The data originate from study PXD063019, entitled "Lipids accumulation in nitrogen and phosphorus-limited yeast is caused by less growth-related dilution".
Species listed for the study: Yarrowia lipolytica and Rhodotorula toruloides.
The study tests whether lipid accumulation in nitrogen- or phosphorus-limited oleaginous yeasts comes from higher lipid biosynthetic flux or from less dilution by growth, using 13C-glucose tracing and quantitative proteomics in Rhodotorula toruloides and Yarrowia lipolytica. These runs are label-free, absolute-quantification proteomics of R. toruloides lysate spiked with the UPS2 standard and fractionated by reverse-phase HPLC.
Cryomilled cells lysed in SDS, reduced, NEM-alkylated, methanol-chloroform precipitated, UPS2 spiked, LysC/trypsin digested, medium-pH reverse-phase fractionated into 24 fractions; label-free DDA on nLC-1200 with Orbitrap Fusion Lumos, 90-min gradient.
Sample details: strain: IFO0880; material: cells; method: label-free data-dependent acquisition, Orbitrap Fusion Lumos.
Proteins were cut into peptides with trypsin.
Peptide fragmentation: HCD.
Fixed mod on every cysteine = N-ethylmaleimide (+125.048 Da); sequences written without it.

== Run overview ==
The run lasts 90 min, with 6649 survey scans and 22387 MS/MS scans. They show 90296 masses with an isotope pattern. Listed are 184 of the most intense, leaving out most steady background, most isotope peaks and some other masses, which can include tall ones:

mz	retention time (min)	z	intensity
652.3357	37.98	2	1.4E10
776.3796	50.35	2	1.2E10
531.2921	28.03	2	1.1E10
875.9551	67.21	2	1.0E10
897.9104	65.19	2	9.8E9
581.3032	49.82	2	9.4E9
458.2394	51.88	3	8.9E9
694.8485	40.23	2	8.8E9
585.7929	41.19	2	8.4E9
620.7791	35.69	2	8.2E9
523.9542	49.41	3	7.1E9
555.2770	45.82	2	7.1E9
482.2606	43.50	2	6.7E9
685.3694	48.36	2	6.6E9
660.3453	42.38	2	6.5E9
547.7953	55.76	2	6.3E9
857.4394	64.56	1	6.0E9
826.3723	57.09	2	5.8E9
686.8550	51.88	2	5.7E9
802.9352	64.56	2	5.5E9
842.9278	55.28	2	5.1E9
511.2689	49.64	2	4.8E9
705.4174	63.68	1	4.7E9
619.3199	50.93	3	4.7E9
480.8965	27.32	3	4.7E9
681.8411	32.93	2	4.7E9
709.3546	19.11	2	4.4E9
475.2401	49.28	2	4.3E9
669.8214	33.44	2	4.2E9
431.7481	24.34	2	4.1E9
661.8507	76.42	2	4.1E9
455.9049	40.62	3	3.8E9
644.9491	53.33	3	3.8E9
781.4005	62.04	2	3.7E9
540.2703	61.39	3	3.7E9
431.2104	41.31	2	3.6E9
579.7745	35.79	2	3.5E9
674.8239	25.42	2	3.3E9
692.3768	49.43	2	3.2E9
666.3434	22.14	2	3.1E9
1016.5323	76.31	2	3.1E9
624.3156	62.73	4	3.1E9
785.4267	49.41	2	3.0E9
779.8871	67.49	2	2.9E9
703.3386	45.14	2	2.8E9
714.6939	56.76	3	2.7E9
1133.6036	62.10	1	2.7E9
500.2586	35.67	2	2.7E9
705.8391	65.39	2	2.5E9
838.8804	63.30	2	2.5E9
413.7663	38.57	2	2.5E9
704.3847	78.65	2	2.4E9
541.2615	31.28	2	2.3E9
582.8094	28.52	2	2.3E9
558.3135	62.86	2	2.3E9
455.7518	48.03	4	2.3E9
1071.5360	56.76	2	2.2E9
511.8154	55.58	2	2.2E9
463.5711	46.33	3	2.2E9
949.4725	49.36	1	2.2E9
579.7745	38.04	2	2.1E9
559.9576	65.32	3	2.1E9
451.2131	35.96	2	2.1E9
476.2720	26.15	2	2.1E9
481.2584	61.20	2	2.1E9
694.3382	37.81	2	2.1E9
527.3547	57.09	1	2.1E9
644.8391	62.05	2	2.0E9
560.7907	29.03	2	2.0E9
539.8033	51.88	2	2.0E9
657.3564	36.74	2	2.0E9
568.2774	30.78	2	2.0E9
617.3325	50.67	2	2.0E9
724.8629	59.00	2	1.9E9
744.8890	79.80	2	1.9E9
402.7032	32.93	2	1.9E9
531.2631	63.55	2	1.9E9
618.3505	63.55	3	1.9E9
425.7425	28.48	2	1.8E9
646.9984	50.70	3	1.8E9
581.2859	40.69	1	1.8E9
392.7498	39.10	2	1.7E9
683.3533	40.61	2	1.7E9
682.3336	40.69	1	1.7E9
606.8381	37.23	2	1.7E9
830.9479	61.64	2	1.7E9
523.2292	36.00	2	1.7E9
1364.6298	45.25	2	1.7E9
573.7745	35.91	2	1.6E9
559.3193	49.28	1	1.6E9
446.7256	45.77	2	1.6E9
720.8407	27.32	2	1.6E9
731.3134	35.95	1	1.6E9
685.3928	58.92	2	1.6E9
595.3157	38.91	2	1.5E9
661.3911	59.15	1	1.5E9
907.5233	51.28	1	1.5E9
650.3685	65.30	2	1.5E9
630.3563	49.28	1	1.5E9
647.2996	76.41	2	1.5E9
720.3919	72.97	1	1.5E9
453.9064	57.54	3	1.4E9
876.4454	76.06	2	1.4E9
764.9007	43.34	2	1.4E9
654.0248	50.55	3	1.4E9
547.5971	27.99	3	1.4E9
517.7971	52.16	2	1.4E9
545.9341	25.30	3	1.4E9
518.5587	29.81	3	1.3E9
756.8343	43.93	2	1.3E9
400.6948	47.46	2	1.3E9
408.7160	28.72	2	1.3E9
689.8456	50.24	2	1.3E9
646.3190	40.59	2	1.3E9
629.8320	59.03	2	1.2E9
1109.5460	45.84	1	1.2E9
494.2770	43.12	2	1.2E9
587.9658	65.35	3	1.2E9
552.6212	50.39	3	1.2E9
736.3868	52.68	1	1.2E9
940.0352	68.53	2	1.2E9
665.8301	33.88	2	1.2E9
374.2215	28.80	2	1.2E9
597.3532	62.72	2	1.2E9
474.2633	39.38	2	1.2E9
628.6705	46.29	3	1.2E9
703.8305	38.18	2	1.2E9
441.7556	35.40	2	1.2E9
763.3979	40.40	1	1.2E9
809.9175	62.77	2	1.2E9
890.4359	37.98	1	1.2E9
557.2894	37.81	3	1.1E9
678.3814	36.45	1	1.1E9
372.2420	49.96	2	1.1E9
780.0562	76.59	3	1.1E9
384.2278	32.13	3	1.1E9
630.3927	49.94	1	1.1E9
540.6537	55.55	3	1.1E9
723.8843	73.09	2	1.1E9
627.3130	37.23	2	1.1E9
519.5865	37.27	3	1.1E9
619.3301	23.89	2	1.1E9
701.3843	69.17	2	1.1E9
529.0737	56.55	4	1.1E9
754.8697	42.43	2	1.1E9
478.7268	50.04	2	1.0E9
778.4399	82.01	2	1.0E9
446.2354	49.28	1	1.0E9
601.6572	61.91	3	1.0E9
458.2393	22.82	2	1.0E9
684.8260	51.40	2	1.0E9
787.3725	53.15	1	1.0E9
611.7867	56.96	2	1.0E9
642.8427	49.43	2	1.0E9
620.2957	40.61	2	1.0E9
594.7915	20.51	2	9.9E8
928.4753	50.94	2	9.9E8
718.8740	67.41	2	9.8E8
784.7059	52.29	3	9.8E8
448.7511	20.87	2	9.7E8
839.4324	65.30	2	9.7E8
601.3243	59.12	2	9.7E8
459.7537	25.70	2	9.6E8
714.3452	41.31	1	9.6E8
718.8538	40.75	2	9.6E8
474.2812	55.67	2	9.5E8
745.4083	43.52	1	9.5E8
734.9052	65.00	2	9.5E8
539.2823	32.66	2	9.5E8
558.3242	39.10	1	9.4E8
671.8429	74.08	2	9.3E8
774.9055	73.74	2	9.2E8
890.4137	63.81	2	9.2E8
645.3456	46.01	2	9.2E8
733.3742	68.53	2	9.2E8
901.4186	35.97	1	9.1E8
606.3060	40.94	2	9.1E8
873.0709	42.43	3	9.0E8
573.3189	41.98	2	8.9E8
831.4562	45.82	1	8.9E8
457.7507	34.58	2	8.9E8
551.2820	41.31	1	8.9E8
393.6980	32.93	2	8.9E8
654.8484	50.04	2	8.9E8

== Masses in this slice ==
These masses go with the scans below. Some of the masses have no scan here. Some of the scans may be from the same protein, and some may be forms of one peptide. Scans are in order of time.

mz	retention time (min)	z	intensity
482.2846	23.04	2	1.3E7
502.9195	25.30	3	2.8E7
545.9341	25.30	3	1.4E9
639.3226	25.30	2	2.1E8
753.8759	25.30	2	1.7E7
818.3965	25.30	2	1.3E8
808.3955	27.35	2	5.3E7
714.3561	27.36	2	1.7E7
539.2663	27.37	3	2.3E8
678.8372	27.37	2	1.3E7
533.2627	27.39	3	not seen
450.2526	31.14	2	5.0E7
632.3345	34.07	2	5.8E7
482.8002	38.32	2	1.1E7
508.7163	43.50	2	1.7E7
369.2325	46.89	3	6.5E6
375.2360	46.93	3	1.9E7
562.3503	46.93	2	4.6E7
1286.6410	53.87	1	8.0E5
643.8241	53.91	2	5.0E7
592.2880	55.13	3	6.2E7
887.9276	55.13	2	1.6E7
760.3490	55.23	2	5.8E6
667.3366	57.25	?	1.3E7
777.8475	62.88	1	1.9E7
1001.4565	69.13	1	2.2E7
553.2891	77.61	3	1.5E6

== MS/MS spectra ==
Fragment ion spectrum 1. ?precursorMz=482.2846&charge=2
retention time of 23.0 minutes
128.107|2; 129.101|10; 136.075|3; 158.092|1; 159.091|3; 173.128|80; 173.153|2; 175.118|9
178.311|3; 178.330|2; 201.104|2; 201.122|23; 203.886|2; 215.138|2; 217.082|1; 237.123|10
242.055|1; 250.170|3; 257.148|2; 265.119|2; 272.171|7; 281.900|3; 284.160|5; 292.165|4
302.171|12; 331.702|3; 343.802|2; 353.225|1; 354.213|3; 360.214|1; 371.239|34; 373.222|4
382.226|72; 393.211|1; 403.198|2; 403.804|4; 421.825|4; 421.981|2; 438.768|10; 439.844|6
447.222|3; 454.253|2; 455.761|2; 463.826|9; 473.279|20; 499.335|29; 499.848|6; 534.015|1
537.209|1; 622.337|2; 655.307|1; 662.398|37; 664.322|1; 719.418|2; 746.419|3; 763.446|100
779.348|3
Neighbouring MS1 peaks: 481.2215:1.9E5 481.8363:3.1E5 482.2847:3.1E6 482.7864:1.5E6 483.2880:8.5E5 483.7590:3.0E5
Ions assigned:
175.118	y1+ +R
371.239	y3+ +PV
499.335	y4+ +K
250.170	y4++
662.398	y5+ +Y
331.702	y5++
763.446	y6+ +T
382.226	y6++
438.768	y7++ +I
201.122	b2+ +SI
302.171	b3+ +T
158.092	y1-NH3+
354.213	y3-NH3+
746.419	y6-NH3+
373.222	y6-H2O++
284.160	b3-H2O+
447.222	b4-H2O+
173.128	a2+
473.279	precursor-H2O++
215.138	int IT
237.123	int TY-CO
265.119	int TY
292.165	int YK
393.211	int TYK
136.075	Y immonium
Hits:
#1 SITYKPVR 99%

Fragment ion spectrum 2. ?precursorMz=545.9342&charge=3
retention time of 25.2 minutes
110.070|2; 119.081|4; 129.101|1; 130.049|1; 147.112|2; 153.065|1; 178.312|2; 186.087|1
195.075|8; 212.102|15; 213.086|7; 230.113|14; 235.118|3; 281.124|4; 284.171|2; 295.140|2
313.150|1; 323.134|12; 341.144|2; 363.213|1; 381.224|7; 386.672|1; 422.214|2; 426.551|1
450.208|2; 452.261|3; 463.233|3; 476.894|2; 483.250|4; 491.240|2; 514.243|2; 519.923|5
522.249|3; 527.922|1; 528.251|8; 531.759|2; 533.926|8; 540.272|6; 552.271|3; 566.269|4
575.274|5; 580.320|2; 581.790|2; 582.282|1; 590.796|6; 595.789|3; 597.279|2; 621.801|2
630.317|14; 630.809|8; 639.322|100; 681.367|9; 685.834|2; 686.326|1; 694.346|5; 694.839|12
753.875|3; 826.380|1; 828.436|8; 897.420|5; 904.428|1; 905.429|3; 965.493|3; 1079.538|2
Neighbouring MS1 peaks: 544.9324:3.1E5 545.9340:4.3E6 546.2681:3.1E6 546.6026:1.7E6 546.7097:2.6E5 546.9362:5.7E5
Ions assigned:
147.112	y1+ +K
284.171	y2+ +H
381.224	y3+ +P
452.261	y4+ +A
580.320	y5+ +Q
681.367	y6+ +T
828.436	y7+ +F
965.493	y8+ +H
483.250	y8++
1079.538	y9+ +N
540.272	y9++
590.796	y10++ +T
639.322	y11++ +P
426.551	y11+++
753.875	y13++ +TQ
130.049	b1+ +[Acetyl]-S
129.101	y1-H2O+
363.213	y3-H2O+
531.759	y9-NH3++
581.790	y10-H2O++
582.282	y10-NH3++
630.317	y11-H2O++
630.809	y11-NH3++
694.346	y12-H2O++
694.839	y12-NH3++
213.086	b2-H2O+
341.144	b3-H2O+
212.102	int TQ-H2O
230.113	int TQ
235.118	int PH
295.140	int PTN-H2O
313.150	int PTN
450.208	int PTNH
514.243	int HFTQ
597.279	int PTNHF
110.070	H immonium
Hits:
#1 [Acetyl]-STQPTNHFTQAPHK 99%

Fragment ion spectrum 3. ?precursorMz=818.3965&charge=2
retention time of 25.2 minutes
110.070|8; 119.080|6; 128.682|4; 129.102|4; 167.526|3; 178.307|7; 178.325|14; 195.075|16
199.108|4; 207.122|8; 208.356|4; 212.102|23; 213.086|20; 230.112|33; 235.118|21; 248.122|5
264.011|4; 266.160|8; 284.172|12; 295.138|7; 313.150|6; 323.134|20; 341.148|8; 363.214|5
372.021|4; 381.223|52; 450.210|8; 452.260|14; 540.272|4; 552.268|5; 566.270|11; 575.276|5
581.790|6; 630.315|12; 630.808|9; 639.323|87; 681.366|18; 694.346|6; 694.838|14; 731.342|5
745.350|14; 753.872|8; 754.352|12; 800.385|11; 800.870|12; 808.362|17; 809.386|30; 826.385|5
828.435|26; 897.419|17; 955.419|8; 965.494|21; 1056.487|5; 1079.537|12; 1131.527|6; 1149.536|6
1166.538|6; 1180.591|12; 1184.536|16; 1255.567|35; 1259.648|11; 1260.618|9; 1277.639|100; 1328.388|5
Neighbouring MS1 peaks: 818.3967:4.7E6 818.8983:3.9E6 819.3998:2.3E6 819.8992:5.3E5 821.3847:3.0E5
Same neutral mass as scan 2, in a different charge state and at about the same time. The peaks in common include that scan's y4+, y6+, y7+, y8+, y9+, y9++, y11++ and y13++.
Ions assigned:
284.172	y2+ +HK
381.223	y3+ +P
452.260	y4+ +A
681.366	y6+ +TQ
828.435	y7+ +F
965.494	y8+ +H
1079.537	y9+ +N
540.272	y9++
1180.591	y10+ +T
1277.639	y11+ +P
639.323	y11++
753.872	y13++ +TQ
808.362	b7+
955.419	b8+ +F
1056.487	b9+ +T
1184.536	b10+ +Q
1255.567	b11+ +A
745.350	b13++ +PH
129.102	y1-H2O+
266.160	y2-H2O+
363.214	y3-H2O+
581.790	y10-H2O++
1260.618	y11-NH3+
630.315	y11-H2O++
630.808	y11-NH3++
694.346	y12-H2O++
694.838	y12-NH3++
213.086	b2-H2O+
341.148	b3-H2O+
1166.538	b10-H2O+
809.386	precursor-H2O++
199.108	int PT
207.122	int PH-CO
212.102	int TQ-H2O
230.112	int TQ
235.118	int PH
295.138	int PTN-H2O
313.150	int PTN
450.210	int PTNH
110.070	H immonium
Hits:
#1 [Acetyl]-STQPTNHFTQAPHK 99%

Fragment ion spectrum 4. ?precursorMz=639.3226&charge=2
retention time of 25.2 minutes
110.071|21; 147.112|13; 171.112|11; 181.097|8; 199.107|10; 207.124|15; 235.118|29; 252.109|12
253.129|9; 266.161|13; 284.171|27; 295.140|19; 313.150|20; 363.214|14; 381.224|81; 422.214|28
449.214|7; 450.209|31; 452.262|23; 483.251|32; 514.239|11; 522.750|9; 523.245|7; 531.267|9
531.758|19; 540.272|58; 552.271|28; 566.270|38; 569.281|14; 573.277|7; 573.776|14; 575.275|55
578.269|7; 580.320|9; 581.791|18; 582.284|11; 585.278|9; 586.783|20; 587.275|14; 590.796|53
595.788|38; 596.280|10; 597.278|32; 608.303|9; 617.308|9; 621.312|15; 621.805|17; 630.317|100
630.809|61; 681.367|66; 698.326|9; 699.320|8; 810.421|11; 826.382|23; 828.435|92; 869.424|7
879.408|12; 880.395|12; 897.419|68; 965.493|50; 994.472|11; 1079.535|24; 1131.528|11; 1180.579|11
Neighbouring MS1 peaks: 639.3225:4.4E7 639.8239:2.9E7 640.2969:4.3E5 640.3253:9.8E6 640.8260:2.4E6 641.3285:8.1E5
Compared with scan 3, the neutral mass is about 358.15 Da lighter. The two peak together, so the shorter may have broken off the longer in the ion source. Shared peaks include scan 3's y3+, y4+, y6+, y7+, y8+, y9+, y9++ and y10+. Shifted by that mass: that scan's b7+ to 450.209 (b4+ here), b8+ to 597.278 (b5+ here), b9+ to 698.326 (b6+ here), b10+ to 826.382 (b7+ here), b11+ to 897.419 (b8+ here).
Ions assigned:
147.112	y1+ +K
284.171	y2+ +H
381.224	y3+ +P
452.262	y4+ +A
580.320	y5+ +Q
681.367	y6+ +T
828.435	y7+ +F
965.493	y8+ +H
483.251	y8++
1079.535	y9+ +N
540.272	y9++
1180.579	y10+ +T
590.796	y10++
199.107	b2+ +PT
313.150	b3+ +N
450.209	b4+ +H
597.278	b5+ +F
698.326	b6+ +T
826.382	b7+ +Q
897.419	b8+ +A
449.214	b8++
994.472	b9+ +P
1131.528	b10+ +H
566.270	b10++
266.161	y2-H2O+
363.214	y3-H2O+
810.421	y7-H2O+
531.267	y9-H2O++
531.758	y9-NH3++
581.791	y10-H2O++
582.284	y10-NH3++
181.097	b2-H2O+
295.140	b3-H2O+
879.408	b8-H2O+
880.395	b8-NH3+
171.112	a2+
422.214	a4+
569.281	a5+
869.424	a8+
630.317	precursor-H2O++
630.809	precursor-NH3++
207.124	int PH-CO
235.118	int PH
252.109	int NH
514.239	int HFTQ
110.071	H immonium
Hits:
#1 PTNHFTQAPHK 99%

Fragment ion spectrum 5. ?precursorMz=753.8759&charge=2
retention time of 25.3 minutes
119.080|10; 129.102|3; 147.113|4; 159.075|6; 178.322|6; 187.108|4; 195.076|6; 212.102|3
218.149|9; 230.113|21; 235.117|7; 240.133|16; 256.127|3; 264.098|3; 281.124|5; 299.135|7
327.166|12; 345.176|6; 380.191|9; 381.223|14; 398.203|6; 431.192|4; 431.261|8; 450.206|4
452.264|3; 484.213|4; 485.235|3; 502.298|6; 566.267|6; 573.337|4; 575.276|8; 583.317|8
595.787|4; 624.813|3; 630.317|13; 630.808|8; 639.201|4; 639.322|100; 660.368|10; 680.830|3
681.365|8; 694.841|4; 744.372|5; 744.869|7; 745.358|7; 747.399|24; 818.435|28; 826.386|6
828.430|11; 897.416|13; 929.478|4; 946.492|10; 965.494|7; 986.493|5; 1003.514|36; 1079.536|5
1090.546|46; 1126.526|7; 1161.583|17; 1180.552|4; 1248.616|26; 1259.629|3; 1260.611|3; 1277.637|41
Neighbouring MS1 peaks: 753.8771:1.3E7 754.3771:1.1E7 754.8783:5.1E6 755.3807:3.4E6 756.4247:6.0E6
Relative to scan 4, the neutral mass is about 229.11 Da heavier. The two peak together, so the shorter may have broken off the longer in the ion source. The peaks in common include scan 4's y1+, y3+, y4+, y6+, y7+, y8+ and y9+. Moved by the same mass: that scan's b5+ to 826.386 (b7+ here), b8+ to 1126.526 (b10+ here).
Ions assigned:
147.113	y1+ +K
381.223	y3+ +PH
452.264	y4+ +A
681.365	y6+ +TQ
828.430	y7+ +F
965.494	y8+ +H
1079.536	y9+ +N
1277.637	y11+ +PT
639.322	y11++
230.113	b2+ +TQ
327.166	b3+ +P
826.386	b7+
1126.526	b10+ +TQA
129.102	y1-H2O+
1259.629	y11-H2O+
1260.611	y11-NH3+
630.317	y11-H2O++
630.808	y11-NH3++
694.841	y12-NH3++
212.102	b2-H2O+
744.869	precursor-H2O++
745.358	precursor-NH3++
235.117	int PH
398.203	int TQAP
450.206	int PTNH
Hits:
#1 TQPTNHFTQAPHK 99%
Further peaks fit a co-eluting peptide: ASVSASGQASSAANVAK (2+), giving b2+ 159.075, y2+ 218.149, b4+ 345.176, y4+ 431.261, y5+ 502.298, y6+ 573.337, y7+ 660.368, y8+ 747.399, y9+ 818.435, y10+ 946.492, y11+ 1003.514, y12+ 1090.546, y13+ 1161.583, y14+ 1248.616

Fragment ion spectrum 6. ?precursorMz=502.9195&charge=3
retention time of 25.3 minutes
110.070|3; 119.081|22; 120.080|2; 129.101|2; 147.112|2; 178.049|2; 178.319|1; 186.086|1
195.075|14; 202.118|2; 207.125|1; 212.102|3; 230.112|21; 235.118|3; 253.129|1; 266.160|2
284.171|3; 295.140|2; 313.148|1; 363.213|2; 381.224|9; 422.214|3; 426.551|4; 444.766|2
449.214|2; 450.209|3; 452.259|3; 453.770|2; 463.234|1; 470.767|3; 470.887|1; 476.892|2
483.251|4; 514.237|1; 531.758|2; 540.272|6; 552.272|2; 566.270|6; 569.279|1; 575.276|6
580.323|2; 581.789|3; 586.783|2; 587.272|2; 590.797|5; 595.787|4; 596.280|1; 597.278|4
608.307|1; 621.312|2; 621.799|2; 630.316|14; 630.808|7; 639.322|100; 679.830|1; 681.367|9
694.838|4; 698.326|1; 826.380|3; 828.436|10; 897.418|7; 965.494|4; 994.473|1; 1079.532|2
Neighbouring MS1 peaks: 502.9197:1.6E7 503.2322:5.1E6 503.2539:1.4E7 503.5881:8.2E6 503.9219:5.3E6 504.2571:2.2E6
The same neutral mass as scan 5, at another charge and at about the same time. Shared peaks include scan 5's y1+, y3+, y4+, y6+, y7+, y8+, y9+ and y11++.
Ions assigned:
147.112	y1+ +K
284.171	y2+ +H
381.224	y3+ +P
452.259	y4+ +A
580.323	y5+ +Q
681.367	y6+ +T
828.436	y7+ +F
965.494	y8+ +H
483.251	y8++
1079.532	y9+ +N
540.272	y9++
590.797	y10++ +T
639.322	y11++ +P
426.551	y11+++
230.112	b2+ +TQ
826.380	b7+
129.101	y1-H2O+
266.160	y2-H2O+
363.213	y3-H2O+
531.758	y9-NH3++
581.789	y10-H2O++
630.316	y11-H2O++
630.808	y11-NH3++
694.838	y12-NH3++
212.102	b2-H2O+
202.118	a2+
207.125	int PH-CO
235.118	int PH
295.140	int PTN-H2O
313.148	int PTN
450.209	int PTNH
514.237	int HFTQ
597.278	int PTNHF
698.326	int PTNHFT
110.070	H immonium
120.080	F immonium
Hits:
#1 TQPTNHFTQAPHK 99%

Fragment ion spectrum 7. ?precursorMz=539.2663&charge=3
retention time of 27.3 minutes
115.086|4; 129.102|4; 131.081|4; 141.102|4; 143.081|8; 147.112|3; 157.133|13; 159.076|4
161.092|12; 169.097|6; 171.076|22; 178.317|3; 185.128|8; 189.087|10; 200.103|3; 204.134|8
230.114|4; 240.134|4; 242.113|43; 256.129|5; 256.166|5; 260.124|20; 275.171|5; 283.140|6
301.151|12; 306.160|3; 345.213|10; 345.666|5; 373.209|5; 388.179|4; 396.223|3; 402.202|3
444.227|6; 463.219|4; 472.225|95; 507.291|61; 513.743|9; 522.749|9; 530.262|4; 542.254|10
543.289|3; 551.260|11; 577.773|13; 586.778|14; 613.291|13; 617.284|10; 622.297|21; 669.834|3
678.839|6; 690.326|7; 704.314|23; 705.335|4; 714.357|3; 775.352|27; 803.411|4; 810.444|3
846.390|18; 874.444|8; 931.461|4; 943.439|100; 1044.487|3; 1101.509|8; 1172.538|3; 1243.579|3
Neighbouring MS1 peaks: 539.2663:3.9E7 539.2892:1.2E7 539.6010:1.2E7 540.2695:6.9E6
Ions assigned:
306.160	y2+ +MR
617.284	y5+ +SSH
704.314	y6+ +S
775.352	y7+ +A
388.179	y7++
846.390	y8+ +A
943.439	y9+ +P
472.225	y9++
1044.487	y10+ +T
522.749	y10++
1101.509	y11+ +G
551.260	y11++
1172.538	y12+ +A
586.778	y12++
1243.579	y13+ +A
622.297	y13++
678.839	y14++ +I
714.357	y15++ +A
189.087	b2+ +TS
260.124	b3+ +A
373.209	b4+ +I
463.219	y9-H2O++
513.743	y10-H2O++
542.254	y11-H2O++
577.773	y12-H2O++
613.291	y13-H2O++
669.834	y14-H2O++
171.076	b2-H2O+
242.113	b3-H2O+
161.092	a2+
345.213	a4+
115.086	int AA-CO
131.081	int SA-CO
141.102	int PA-CO
143.081	int AA
157.133	int AI-CO
159.076	int SA
169.097	int PA
185.128	int AI
200.103	int AAG
230.114	int AGT
240.134	int PAA
256.129	int GTP
256.166	int AIA
301.151	int AAGT
Hits:
#1 TSAIAAGTPAASSSHMR 99%

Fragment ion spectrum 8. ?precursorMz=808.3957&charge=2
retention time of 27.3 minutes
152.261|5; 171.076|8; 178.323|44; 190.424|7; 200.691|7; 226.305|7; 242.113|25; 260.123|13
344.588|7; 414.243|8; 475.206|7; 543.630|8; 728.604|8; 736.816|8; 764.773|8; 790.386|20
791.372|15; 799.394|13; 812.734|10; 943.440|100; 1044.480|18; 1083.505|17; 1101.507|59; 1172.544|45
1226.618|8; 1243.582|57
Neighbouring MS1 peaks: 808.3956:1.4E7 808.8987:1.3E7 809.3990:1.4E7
The same neutral mass as scan 7, in a different charge state and at about the same time. Shared peaks include scan 7's b3+, y9+, y10+, y11+, y12+ and y13+.
Ions assigned:
943.440	y9+
1044.480	y10+ +T
1101.507	y11+ +G
1172.544	y12+ +A
1243.582	y13+ +A
260.123	b3+ +TSA
1083.505	y11-H2O+
171.076	b2-H2O+
242.113	b3-H2O+
799.394	precursor-H2O++
Hits:
#1 TSAIAAGTPAASSSHMR 90%

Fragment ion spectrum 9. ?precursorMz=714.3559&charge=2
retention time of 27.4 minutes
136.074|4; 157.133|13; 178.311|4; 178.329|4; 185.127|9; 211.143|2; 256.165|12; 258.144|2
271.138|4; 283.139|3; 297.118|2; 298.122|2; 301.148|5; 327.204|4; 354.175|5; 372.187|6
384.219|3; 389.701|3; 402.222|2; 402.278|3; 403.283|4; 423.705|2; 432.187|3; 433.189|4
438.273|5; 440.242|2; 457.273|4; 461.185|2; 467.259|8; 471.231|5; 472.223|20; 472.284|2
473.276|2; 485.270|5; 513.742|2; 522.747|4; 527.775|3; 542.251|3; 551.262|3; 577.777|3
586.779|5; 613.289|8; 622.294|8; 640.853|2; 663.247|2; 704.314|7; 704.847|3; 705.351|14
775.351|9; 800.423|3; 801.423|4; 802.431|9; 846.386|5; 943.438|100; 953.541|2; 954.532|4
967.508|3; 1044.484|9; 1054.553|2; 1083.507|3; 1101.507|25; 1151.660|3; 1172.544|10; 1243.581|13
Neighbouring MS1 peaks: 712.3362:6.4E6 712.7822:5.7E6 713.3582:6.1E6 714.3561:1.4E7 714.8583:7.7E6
Against scan 8, this peptide measures about 188.08 Da lighter. The two peak together, so the shorter may have broken off the longer in the ion source. The peaks in common include scan 8's y9+, y10+, y11+, y12+ and y13+.
Ions assigned:
704.314	y6+
775.351	y7+ +A
846.386	y8+ +A
943.438	y9+ +P
472.223	y9++
1044.484	y10+ +T
522.747	y10++
1101.507	y11+ +G
551.262	y11++
1172.544	y12+ +A
586.779	y12++
1243.581	y13+ +A
622.294	y13++
185.127	b2+ +AI
256.165	b3+ +A
327.204	b4+ +A
384.219	b5+ +G
485.270	b6+ +T
513.742	y10-H2O++
1083.507	y11-H2O+
542.251	y11-H2O++
613.289	y13-H2O++
467.259	b6-H2O+
157.133	a2+
457.273	a6+
705.351	precursor-H2O++
301.148	int AAGT
Hits:
#1 AIAAGTPAASSSHMR 99%

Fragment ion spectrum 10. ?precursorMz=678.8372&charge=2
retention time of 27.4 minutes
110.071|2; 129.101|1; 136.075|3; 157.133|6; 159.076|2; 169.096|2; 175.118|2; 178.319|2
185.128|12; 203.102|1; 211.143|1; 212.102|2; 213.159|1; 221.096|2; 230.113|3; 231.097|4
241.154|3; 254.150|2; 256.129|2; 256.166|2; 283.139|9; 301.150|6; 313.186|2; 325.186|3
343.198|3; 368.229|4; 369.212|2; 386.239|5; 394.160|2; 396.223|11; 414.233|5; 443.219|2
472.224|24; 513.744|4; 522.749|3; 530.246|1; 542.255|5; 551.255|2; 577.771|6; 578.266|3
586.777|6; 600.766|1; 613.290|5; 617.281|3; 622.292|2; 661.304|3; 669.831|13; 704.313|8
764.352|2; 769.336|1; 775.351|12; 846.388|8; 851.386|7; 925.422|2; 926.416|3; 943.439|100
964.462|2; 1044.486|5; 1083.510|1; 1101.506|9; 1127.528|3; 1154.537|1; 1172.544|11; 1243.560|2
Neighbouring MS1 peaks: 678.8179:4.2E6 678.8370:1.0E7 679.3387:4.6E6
Relative to scan 9, the neutral mass is about 71.04 Da lighter. The two peak together, so the shorter may have broken off the longer in the ion source. Recurring here: scan 9's y9++, y10+, y10++, y11+, y11++, y12+, y12++ and y13++. Shifted by that mass: scan 9's b3+ to 185.128 (b2+ here), b4+ to 256.166 (b3+ here), b5+ to 313.186 (b4+ here), b6+ to 414.233 (b5+ here).
Ions assigned:
175.118	y1+ +R
443.219	y3+ +HM
530.246	y4+ +S
617.281	y5+ +S
704.313	y6+ +S
775.351	y7+ +A
846.388	y8+ +A
943.439	y9+ +P
472.224	y9++
1044.486	y10+ +T
522.749	y10++
1101.506	y11+ +G
551.255	y11++
1172.544	y12+ +A
586.777	y12++
622.292	y13++ +A
185.128	b2+ +IA
256.166	b3+ +A
313.186	b4+ +G
414.233	b5+ +T
925.422	y9-H2O+
926.416	y9-NH3+
513.744	y10-H2O++
1083.510	y11-H2O+
542.255	y11-H2O++
1154.537	y12-H2O+
577.771	y12-H2O++
578.266	y12-NH3++
613.290	y13-H2O++
396.223	b5-H2O+
157.133	a2+
386.239	a5+
669.831	precursor-H2O++
159.076	int GT
169.096	int PA
212.102	int AGT-H2O
230.113	int AGT
256.129	int GTP
301.150	int AAGT
110.071	H immonium
Hits:
#1 IAAGTPAASSSHMR 99%

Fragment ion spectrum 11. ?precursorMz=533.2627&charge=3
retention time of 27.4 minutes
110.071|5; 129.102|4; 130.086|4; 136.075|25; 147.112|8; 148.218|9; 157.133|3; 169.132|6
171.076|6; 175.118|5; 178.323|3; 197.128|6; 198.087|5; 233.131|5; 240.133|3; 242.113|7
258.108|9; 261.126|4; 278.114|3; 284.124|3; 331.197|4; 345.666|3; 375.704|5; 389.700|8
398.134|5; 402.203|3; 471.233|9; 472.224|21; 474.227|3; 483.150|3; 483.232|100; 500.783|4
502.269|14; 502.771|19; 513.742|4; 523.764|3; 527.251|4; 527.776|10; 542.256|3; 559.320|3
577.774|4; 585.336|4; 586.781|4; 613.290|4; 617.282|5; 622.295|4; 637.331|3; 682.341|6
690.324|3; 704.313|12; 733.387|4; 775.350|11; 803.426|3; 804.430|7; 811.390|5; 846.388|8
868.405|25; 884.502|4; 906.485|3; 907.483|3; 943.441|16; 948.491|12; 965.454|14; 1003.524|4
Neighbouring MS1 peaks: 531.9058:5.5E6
Compared with scan 7, this peptide measures about 18.01 Da lighter. The peaks in common include that scan's y5+, y6+, y7+, y8+, y9+ and y9++. Moved by the same mass, divided by the ion's charge: scan 7's y10++ to 513.742, y11++ to 542.256, y12++ to 577.774, y13++ to 613.290.
Ions assigned:
175.118	y1+ +R
617.282	y5+
704.313	y6+ +S
775.350	y7+ +A
846.388	y8+ +A
943.441	y9+ +P
472.224	y9++
513.742	y10++ +T[Dehydrated]
542.256	y11++ +G
577.774	y12++ +A
613.290	y13++ +A
171.076	b2-H2O+
242.113	b3-H2O+
637.331	b8-H2O+
240.133	int PAA
110.071	H immonium
Hits:
#1 TSAIAAGT[Dehydrated]PAASSSHMR 85%

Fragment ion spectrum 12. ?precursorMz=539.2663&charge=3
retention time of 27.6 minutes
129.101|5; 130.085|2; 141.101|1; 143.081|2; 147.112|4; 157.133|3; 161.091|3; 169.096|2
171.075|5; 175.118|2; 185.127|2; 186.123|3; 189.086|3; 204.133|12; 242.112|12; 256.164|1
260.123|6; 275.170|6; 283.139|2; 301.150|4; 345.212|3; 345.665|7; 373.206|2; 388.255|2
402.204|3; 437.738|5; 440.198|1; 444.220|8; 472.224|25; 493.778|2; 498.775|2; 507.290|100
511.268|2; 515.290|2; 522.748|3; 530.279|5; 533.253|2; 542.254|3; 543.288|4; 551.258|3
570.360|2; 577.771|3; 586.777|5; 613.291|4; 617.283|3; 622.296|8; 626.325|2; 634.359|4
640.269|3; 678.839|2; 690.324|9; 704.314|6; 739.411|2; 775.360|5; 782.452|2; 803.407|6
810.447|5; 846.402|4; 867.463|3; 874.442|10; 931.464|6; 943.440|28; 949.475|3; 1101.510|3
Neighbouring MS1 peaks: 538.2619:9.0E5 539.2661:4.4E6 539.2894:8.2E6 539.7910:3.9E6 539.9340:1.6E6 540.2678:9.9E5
Same precursor as scan 7 and at about the same time. Shared peaks include scan 7's y9+, y9++, y10++, y11+, y11++, y12++, y13++ and y14++.
Ions assigned:
175.118	y1+ +R
617.283	y5+
704.314	y6+ +S
943.440	y9+ +PAA
472.224	y9++
522.748	y10++ +T
1101.510	y11+ +G
551.258	y11++
586.777	y12++ +A
622.296	y13++ +A
678.839	y14++ +I
189.086	b2+ +TS
260.123	b3+ +A
373.206	b4+ +I
542.254	y11-H2O++
577.771	y12-H2O++
613.291	y13-H2O++
171.075	b2-H2O+
242.112	b3-H2O+
161.091	a2+
345.212	a4+
256.164	int AIA
301.150	int AAGT
Hits:
#1 TSAIAAGTPAASSSHMR 99%

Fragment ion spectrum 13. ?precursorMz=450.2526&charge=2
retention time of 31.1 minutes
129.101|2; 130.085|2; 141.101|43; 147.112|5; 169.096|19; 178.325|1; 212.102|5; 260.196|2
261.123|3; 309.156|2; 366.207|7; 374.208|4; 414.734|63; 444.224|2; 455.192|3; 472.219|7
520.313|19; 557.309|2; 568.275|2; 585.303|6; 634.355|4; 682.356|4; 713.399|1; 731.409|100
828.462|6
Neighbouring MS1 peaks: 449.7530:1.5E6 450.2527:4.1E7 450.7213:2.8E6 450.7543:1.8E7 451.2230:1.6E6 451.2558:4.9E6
Ions assigned:
147.112	y1+ +K
260.196	y2+ +I
520.313	y4+ +PY
634.355	y5+ +N
731.409	y6+ +P
366.207	y6++
828.462	y7+ +P
414.734	y7++
169.096	b2+ +AP
129.101	y1-H2O+
130.085	y1-NH3+
141.101	a2+
212.102	int PN
261.123	int PY
309.156	int PPN
374.208	int PYI
472.219	int PNPY
585.303	int PNPYI
682.356	int PPNPYI
Hits:
#1 APPNPYIK 99%

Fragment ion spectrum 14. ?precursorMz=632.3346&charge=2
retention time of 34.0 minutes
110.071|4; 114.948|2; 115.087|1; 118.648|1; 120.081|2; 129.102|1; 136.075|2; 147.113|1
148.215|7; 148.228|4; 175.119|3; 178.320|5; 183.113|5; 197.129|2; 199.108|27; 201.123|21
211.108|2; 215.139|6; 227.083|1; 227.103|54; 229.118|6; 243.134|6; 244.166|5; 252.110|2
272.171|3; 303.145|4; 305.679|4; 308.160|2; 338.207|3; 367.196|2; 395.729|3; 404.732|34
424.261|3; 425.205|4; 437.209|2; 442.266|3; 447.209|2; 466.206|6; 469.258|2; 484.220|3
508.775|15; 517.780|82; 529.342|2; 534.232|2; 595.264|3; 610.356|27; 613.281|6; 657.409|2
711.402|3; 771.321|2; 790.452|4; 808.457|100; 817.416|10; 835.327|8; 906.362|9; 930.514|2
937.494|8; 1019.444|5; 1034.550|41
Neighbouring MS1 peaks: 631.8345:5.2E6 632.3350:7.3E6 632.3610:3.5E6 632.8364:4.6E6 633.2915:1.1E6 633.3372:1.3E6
Ions assigned: -
Hits: unidentified

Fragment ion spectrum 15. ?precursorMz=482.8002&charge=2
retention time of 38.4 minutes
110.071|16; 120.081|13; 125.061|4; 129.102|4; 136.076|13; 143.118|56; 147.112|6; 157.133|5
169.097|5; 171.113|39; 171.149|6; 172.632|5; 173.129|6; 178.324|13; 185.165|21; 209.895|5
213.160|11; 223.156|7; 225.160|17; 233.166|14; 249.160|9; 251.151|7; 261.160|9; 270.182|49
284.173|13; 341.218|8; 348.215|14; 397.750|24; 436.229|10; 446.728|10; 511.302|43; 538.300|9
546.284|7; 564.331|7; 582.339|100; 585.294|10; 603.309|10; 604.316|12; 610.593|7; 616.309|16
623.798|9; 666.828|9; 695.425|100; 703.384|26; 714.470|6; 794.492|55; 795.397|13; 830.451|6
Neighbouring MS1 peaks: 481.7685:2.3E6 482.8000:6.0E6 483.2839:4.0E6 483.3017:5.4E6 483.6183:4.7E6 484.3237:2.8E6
Ions assigned:
147.112	y1+ +K
284.173	y2+ +H
511.302	y5+ +GGL
582.339	y6+ +A
695.425	y7+ +I
348.215	y7++
794.492	y8+ +V
397.750	y8++
171.113	b2+ +GI
270.182	b3+ +V
129.102	y1-H2O+
143.118	a2+
185.165	int IV-CO
213.160	int IV
223.156	int LH-CO
251.151	int LH
341.218	int VIAG
110.071	H immonium
Hits:
#1 GIVIAGGLHK 99%

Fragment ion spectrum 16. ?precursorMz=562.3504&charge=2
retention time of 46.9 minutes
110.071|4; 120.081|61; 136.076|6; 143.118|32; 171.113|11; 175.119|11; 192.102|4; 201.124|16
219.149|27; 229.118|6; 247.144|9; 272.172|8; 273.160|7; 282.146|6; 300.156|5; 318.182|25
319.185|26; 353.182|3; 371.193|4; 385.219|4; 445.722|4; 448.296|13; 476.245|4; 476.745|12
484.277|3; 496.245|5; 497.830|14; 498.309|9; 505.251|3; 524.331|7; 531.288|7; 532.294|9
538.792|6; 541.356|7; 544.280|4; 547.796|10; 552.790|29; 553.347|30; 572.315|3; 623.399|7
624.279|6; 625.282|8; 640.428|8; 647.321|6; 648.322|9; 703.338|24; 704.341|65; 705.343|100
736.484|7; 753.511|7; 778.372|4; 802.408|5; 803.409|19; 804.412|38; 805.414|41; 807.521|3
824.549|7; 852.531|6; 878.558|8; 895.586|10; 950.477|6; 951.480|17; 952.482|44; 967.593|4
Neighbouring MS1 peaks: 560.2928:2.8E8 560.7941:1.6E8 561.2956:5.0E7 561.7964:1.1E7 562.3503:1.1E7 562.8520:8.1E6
Ions assigned:
175.119	y1+ +R
272.172	y2+ +P
541.356	y4+ +LR
640.428	y5+ +V
753.511	y6+ +L
824.549	y7+ +A
895.586	y8+ +A
448.296	y8++
497.830	y9++ +V
229.118	b2+ +EV
300.156	b3+ +A
371.193	b4+ +A
484.277	b5+ +L
852.531	b8+ +VLR
524.331	y4-NH3+
623.399	y5-NH3+
736.484	y6-NH3+
807.521	y7-NH3+
878.558	y8-NH3+
282.146	b3-H2O+
353.182	b4-H2O+
201.124	a2+
553.347	precursor-H2O++
Hits:
#1 EVAALVLRPR 99%

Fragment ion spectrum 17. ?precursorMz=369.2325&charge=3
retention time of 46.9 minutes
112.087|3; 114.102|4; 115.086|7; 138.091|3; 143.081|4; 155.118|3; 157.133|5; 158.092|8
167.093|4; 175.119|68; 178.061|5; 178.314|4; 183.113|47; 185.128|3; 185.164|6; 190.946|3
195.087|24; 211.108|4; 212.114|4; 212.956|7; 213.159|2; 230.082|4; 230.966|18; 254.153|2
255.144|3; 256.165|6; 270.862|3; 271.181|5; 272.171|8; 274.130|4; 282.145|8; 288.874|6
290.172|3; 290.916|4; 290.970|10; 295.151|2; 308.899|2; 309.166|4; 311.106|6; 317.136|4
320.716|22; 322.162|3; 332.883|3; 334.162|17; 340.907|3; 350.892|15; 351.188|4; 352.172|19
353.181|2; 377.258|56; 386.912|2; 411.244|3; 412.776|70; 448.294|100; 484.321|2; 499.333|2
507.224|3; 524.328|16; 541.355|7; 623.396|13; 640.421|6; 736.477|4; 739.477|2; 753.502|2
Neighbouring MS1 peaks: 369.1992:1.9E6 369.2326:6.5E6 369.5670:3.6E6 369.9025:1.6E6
Against scan 16, this peptide measures about 18.01 Da lighter. Recurring here: scan 16's y1+, y2+, y4+, y5+, y6+ and y8++. Shifted by that mass: that scan's b2+ to 211.108, b3+ to 282.145, b4+ to 353.181.
Ions assigned:
175.119	y1+ +R
272.171	y2+ +P
541.355	y4+ +LR
271.181	y4++
640.421	y5+ +V
320.716	y5++
753.502	y6+ +L
377.258	y6++
412.776	y7++ +A
448.294	y8++ +A
211.108	b2+ +[Glu->pyro-Glu]-EV
282.145	b3+ +A
353.181	b4+ +A
158.092	y1-NH3+
255.144	y2-NH3+
411.244	y3-NH3+
524.328	y4-NH3+
623.396	y5-NH3+
736.477	y6-NH3+
183.113	a2+
254.153	a3+
115.086	int AA-CO
143.081	int AA
157.133	int AL-CO
185.128	int AL
185.164	int LV-CO
213.159	int LV
256.165	int AAL
112.087	R-NH3 immonium
Hits:
#1 [Glu->pyro-Glu]-EVAALVLRPR 75%

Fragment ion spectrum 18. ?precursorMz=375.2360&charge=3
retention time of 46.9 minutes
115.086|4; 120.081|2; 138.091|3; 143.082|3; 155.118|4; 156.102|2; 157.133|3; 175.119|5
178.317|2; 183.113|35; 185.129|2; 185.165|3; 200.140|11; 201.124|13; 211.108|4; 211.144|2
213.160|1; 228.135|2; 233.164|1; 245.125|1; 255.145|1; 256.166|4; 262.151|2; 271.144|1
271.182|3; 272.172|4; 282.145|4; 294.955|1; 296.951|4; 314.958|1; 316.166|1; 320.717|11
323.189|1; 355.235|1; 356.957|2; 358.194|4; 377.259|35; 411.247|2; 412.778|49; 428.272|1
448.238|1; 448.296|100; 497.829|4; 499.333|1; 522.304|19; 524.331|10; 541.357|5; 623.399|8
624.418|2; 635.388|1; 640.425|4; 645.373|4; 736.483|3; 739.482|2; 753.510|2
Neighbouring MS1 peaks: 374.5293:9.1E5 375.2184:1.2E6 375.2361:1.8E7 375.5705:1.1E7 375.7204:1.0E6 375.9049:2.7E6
Same neutral mass as scan 16, at another charge and at about the same time. Recurring here: that scan's y1+, y2+, y4+, y5+, y6+, y8++ and y9++.
Ions assigned:
175.119	y1+ +R
272.172	y2+ +P
428.272	y3+ +R
541.357	y4+ +L
271.182	y4++
640.425	y5+ +V
320.717	y5++
753.510	y6+ +L
377.259	y6++
412.778	y7++ +A
448.296	y8++ +A
497.829	y9++ +V
255.145	y2-NH3+
411.247	y3-NH3+
524.331	y4-NH3+
623.399	y5-NH3+
736.483	y6-NH3+
211.108	b2-H2O+
282.145	b3-H2O+
201.124	a2+
115.086	int AA-CO
143.082	int AA
157.133	int AL-CO
185.129	int AL
185.165	int LV-CO
213.160	int LV
256.166	int AAL
355.235	int VAAL
Hits:
#1 EVAALVLRPR 99%

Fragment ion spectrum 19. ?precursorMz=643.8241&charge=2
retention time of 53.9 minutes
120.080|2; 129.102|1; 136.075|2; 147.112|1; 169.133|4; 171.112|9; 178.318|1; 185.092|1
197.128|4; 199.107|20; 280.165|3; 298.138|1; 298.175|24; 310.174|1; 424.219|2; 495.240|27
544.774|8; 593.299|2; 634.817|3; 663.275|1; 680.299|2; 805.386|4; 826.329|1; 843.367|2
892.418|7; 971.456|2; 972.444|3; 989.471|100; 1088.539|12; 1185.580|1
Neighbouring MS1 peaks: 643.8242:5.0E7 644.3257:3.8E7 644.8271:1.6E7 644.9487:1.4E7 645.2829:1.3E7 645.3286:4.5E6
Ions assigned:
147.112	y1+ +K
310.174	y2+ +Y
424.219	y3+ +N
805.386	y6+ +YFA
892.418	y7+ +S
989.471	y8+ +P
495.240	y8++
1088.539	y9+ +V
544.774	y9++
1185.580	y10+ +P
593.299	y10++
199.107	b2+ +TP
298.175	b3+ +V
129.102	y1-H2O+
971.456	y8-H2O+
972.444	y8-NH3+
280.165	b3-H2O+
171.112	a2+
634.817	precursor-H2O++
169.133	int PV-CO
185.092	int PS
197.128	int PV
680.299	int PSYFAN
120.080	F immonium
136.075	Y immonium
Hits:
#1 TPVPSYFANYK 99%

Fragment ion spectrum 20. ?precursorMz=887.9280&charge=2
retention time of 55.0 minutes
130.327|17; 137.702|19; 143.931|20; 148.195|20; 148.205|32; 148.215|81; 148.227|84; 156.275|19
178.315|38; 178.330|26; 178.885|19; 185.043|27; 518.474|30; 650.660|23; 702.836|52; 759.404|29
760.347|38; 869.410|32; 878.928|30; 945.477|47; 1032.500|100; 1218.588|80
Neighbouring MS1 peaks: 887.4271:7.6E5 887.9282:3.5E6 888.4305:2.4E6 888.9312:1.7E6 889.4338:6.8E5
Ions assigned:
759.404	y8+
945.477	y10+ +GE
1032.500	y11+ +S
1218.588	y12+ +W
702.836	y13++ +W
760.347	y14++ +D
869.410	b8-H2O+
878.928	precursor-H2O++
Hits:
#1 GVVDWWSGEGGGSPTRK 90%

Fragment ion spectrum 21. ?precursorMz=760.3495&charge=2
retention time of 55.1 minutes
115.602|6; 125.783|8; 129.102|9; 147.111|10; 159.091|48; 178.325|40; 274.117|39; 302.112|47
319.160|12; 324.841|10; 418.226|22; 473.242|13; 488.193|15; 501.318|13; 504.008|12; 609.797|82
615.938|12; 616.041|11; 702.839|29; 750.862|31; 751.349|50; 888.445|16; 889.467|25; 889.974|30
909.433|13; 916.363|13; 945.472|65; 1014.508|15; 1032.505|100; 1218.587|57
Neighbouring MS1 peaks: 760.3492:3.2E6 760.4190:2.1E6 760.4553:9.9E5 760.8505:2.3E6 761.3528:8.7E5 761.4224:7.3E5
Against scan 20, the neutral mass is about 255.16 Da lighter. Recurring here: scan 20's y10+, y11+, y12+ and y13++.
Ions assigned:
147.111	y1+ +K
501.318	y4+ +PTR
888.445	y9+
945.472	y10+ +G
473.242	y10++
1032.505	y11+ +S
1218.587	y12+ +W
609.797	y12++
702.839	y13++ +W
302.112	b2+ +DW
488.193	b3+ +W
129.102	y1-H2O+
1014.508	y11-H2O+
274.117	a2+
751.349	precursor-H2O++
159.091	W immonium
Hits:
#1 DWWSGEGGGSPTRK 99%

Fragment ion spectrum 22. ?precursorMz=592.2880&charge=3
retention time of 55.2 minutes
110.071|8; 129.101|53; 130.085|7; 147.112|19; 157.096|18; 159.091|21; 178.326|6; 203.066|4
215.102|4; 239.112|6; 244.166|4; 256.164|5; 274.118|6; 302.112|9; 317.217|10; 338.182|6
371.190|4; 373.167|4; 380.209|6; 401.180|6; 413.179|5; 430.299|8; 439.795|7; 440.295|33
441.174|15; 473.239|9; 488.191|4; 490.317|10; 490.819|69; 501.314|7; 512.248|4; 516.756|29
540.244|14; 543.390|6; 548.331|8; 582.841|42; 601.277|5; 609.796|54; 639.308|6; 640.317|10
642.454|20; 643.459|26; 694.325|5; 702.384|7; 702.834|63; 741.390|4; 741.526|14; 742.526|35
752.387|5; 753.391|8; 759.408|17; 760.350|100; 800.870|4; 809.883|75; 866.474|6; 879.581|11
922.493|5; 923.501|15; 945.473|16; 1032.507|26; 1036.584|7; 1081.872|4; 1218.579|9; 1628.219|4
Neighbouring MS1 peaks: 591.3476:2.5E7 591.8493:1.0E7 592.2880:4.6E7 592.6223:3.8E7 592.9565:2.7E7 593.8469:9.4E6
Same neutral mass as scan 20, at another charge and at about the same time. The peaks in common include that scan's y8+, y10+, y11+, y12+, y13++ and y14++.
Ions assigned:
147.112	y1+ +K
501.314	y4+ +PTR
702.384	y7+ +GGS
759.408	y8+ +G
380.209	y8++
945.473	y10+ +GE
473.239	y10++
1032.507	y11+ +S
516.756	y11++
1218.579	y12+ +W
609.796	y12++
702.834	y13++ +W
760.350	y14++ +D
809.883	y15++ +V
157.096	b2+ +GV
256.164	b3+ +V
371.190	b4+ +D
130.085	y1-NH3+
741.390	y8-H2O+
601.277	y12-NH3++
694.325	y13-NH3++
800.870	y15-H2O++
129.101	a2+
215.102	int VD
274.118	int WS
302.112	int DW
373.167	int WW
401.180	int VDW
488.191	int DWW
159.091	W immonium
Hits:
#1 GVVDWWSGEGGGSPTRK 99%
Further peaks fit a co-eluting peptide: SDTHVVLLGLK (2+), giving b2+ 203.066, y3+ 317.217, y4+ 430.299, b4+ 441.174, b5+ 540.244, b6+ 639.308, y6+ 642.454, y7+ 741.526, b7+ 752.387, b9+ 922.493

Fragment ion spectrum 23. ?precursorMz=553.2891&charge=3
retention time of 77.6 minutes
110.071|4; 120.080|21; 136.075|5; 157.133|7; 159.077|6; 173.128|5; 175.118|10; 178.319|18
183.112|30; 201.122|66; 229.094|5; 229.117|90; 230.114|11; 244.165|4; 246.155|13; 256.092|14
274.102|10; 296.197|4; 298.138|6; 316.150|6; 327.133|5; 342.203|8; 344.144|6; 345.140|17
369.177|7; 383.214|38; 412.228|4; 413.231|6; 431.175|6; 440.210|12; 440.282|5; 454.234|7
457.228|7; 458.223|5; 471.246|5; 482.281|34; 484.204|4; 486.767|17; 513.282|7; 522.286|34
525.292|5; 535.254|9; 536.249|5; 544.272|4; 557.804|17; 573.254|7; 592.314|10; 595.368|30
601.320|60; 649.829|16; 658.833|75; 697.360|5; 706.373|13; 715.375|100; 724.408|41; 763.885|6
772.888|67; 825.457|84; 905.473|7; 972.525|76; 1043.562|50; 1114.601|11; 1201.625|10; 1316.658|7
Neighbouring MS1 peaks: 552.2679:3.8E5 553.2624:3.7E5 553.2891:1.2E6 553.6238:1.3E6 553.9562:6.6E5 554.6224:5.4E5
Ions assigned:
175.118	y1+ +R
246.155	y2+ +A
383.214	y3+ +H
482.281	y4+ +V
595.368	y5+ +L
724.408	y6+ +E
825.457	y7+ +T
413.231	y7++
972.525	y8+ +F
486.767	y8++
1043.562	y9+ +A
522.286	y9++
1114.601	y10+ +A
557.804	y10++
1201.625	y11+ +S
601.320	y11++
1316.658	y12+ +D
658.833	y12++
715.375	y13++ +L
772.888	y14++ +D
229.117	b2+ +LD
342.203	b3+ +L
457.228	b4+ +D
513.282	y9-H2O++
592.314	y11-H2O++
649.829	y12-H2O++
706.373	y13-H2O++
763.885	y14-H2O++
201.122	a2+
159.077	int SA
230.114	int SAA
256.092	int DSA-H2O
274.102	int DSA
298.138	int LDS-H2O
316.150	int LDS
344.144	int DLD
345.140	int DSAA
431.175	int DLDS
110.071	H immonium
120.080	F immonium
Hits:
#1 LDLDSAAFTELVHAR 99%

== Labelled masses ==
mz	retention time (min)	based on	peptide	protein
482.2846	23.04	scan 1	SITYKPVR	40S ribosomal protein s15 (A0A511KDW7)
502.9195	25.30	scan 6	TQPTNHFTQAPHK	alanine--glyoxylate transaminase (A0A0K3C4I8)
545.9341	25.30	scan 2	[Acetyl]-STQPTNHFTQAPHK	alanine--glyoxylate transaminase (A0A0K3C4I8)
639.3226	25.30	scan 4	PTNHFTQAPHK	alanine--glyoxylate transaminase (A0A0K3C4I8)
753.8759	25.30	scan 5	TQPTNHFTQAPHK	alanine--glyoxylate transaminase (A0A0K3C4I8)
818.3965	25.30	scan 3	[Acetyl]-STQPTNHFTQAPHK	alanine--glyoxylate transaminase (A0A0K3C4I8)
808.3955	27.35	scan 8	TSAIAAGTPAASSSHMR	CBF/Mak21 family-domain containing protein (A0A2T0AGQ8)
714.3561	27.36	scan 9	AIAAGTPAASSSHMR	CBF/Mak21 family-domain containing protein (A0A2T0AGQ8)
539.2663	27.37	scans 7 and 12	TSAIAAGTPAASSSHMR	CBF/Mak21 family-domain containing protein (A0A2T0AGQ8)
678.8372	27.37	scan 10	IAAGTPAASSSHMR	CBF/Mak21 family-domain containing protein (A0A2T0AGQ8)
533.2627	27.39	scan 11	TSAIAAGT[Dehydrated]PAASSSHMR	CBF/Mak21 family-domain containing protein (A0A2T0AGQ8)
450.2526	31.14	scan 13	APPNPYIK	CBF/Mak21 family-domain containing protein (A0A2T0AGQ8)
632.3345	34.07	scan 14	unknown	-
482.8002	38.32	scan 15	GIVIAGGLHK	alanine--glyoxylate transaminase (A0A0K3C4I8)
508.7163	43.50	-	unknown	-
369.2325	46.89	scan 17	[Glu->pyro-Glu]-EVAALVLRPR (uncertain)	CBF/Mak21 family-domain containing protein (A0A2T0AGQ8), if the peptide is right
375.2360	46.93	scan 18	EVAALVLRPR	CBF/Mak21 family-domain containing protein (A0A2T0AGQ8)
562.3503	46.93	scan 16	EVAALVLRPR	CBF/Mak21 family-domain containing protein (A0A2T0AGQ8)
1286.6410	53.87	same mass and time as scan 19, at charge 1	TPVPSYFANYK	alanine--glyoxylate transaminase (A0A0K3C4I8)
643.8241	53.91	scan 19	TPVPSYFANYK	alanine--glyoxylate transaminase (A0A0K3C4I8)
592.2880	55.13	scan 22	GVVDWWSGEGGGSPTRK	CBF/Mak21 family-domain containing protein (A0A2T0AGQ8)
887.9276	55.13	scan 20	GVVDWWSGEGGGSPTRK	CBF/Mak21 family-domain containing protein (A0A2T0AGQ8)
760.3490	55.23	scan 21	DWWSGEGGGSPTRK	CBF/Mak21 family-domain containing protein (A0A2T0AGQ8)
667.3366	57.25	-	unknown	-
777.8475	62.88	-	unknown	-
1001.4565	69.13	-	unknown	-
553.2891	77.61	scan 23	LDLDSAAFTELVHAR	40S ribosomal protein s15 (A0A511KDW7)

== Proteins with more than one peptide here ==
- Scans 1 and 23: 2 peptides of 40S ribosomal protein s15 (Rt10032_c03g1631, A0A511KDW7). These scans cover residues 30-44 and 124-131 of its 149 residues.
- Scans 2, 3, 4, 5, 6, 15 and 19: 5 peptides of alanine--glyoxylate transaminase (FGENESH: predicted gene_1.400, A0A0K3C4I8). These scans cover residues 2-15, 229-239 and 340-349 of its 401 residues.
- Scans 7, 8, 9, 10, 11, 12, 13, 16, 18, 20, 21 and 22: 7 peptides of CBF/Mak21 family-domain containing protein (AAT19DRAFT_12600, A0A2T0AGQ8). These scans cover residues 2-9, 335-351 and 487-513 of its 1161 residues. Scan 17 may belong here too.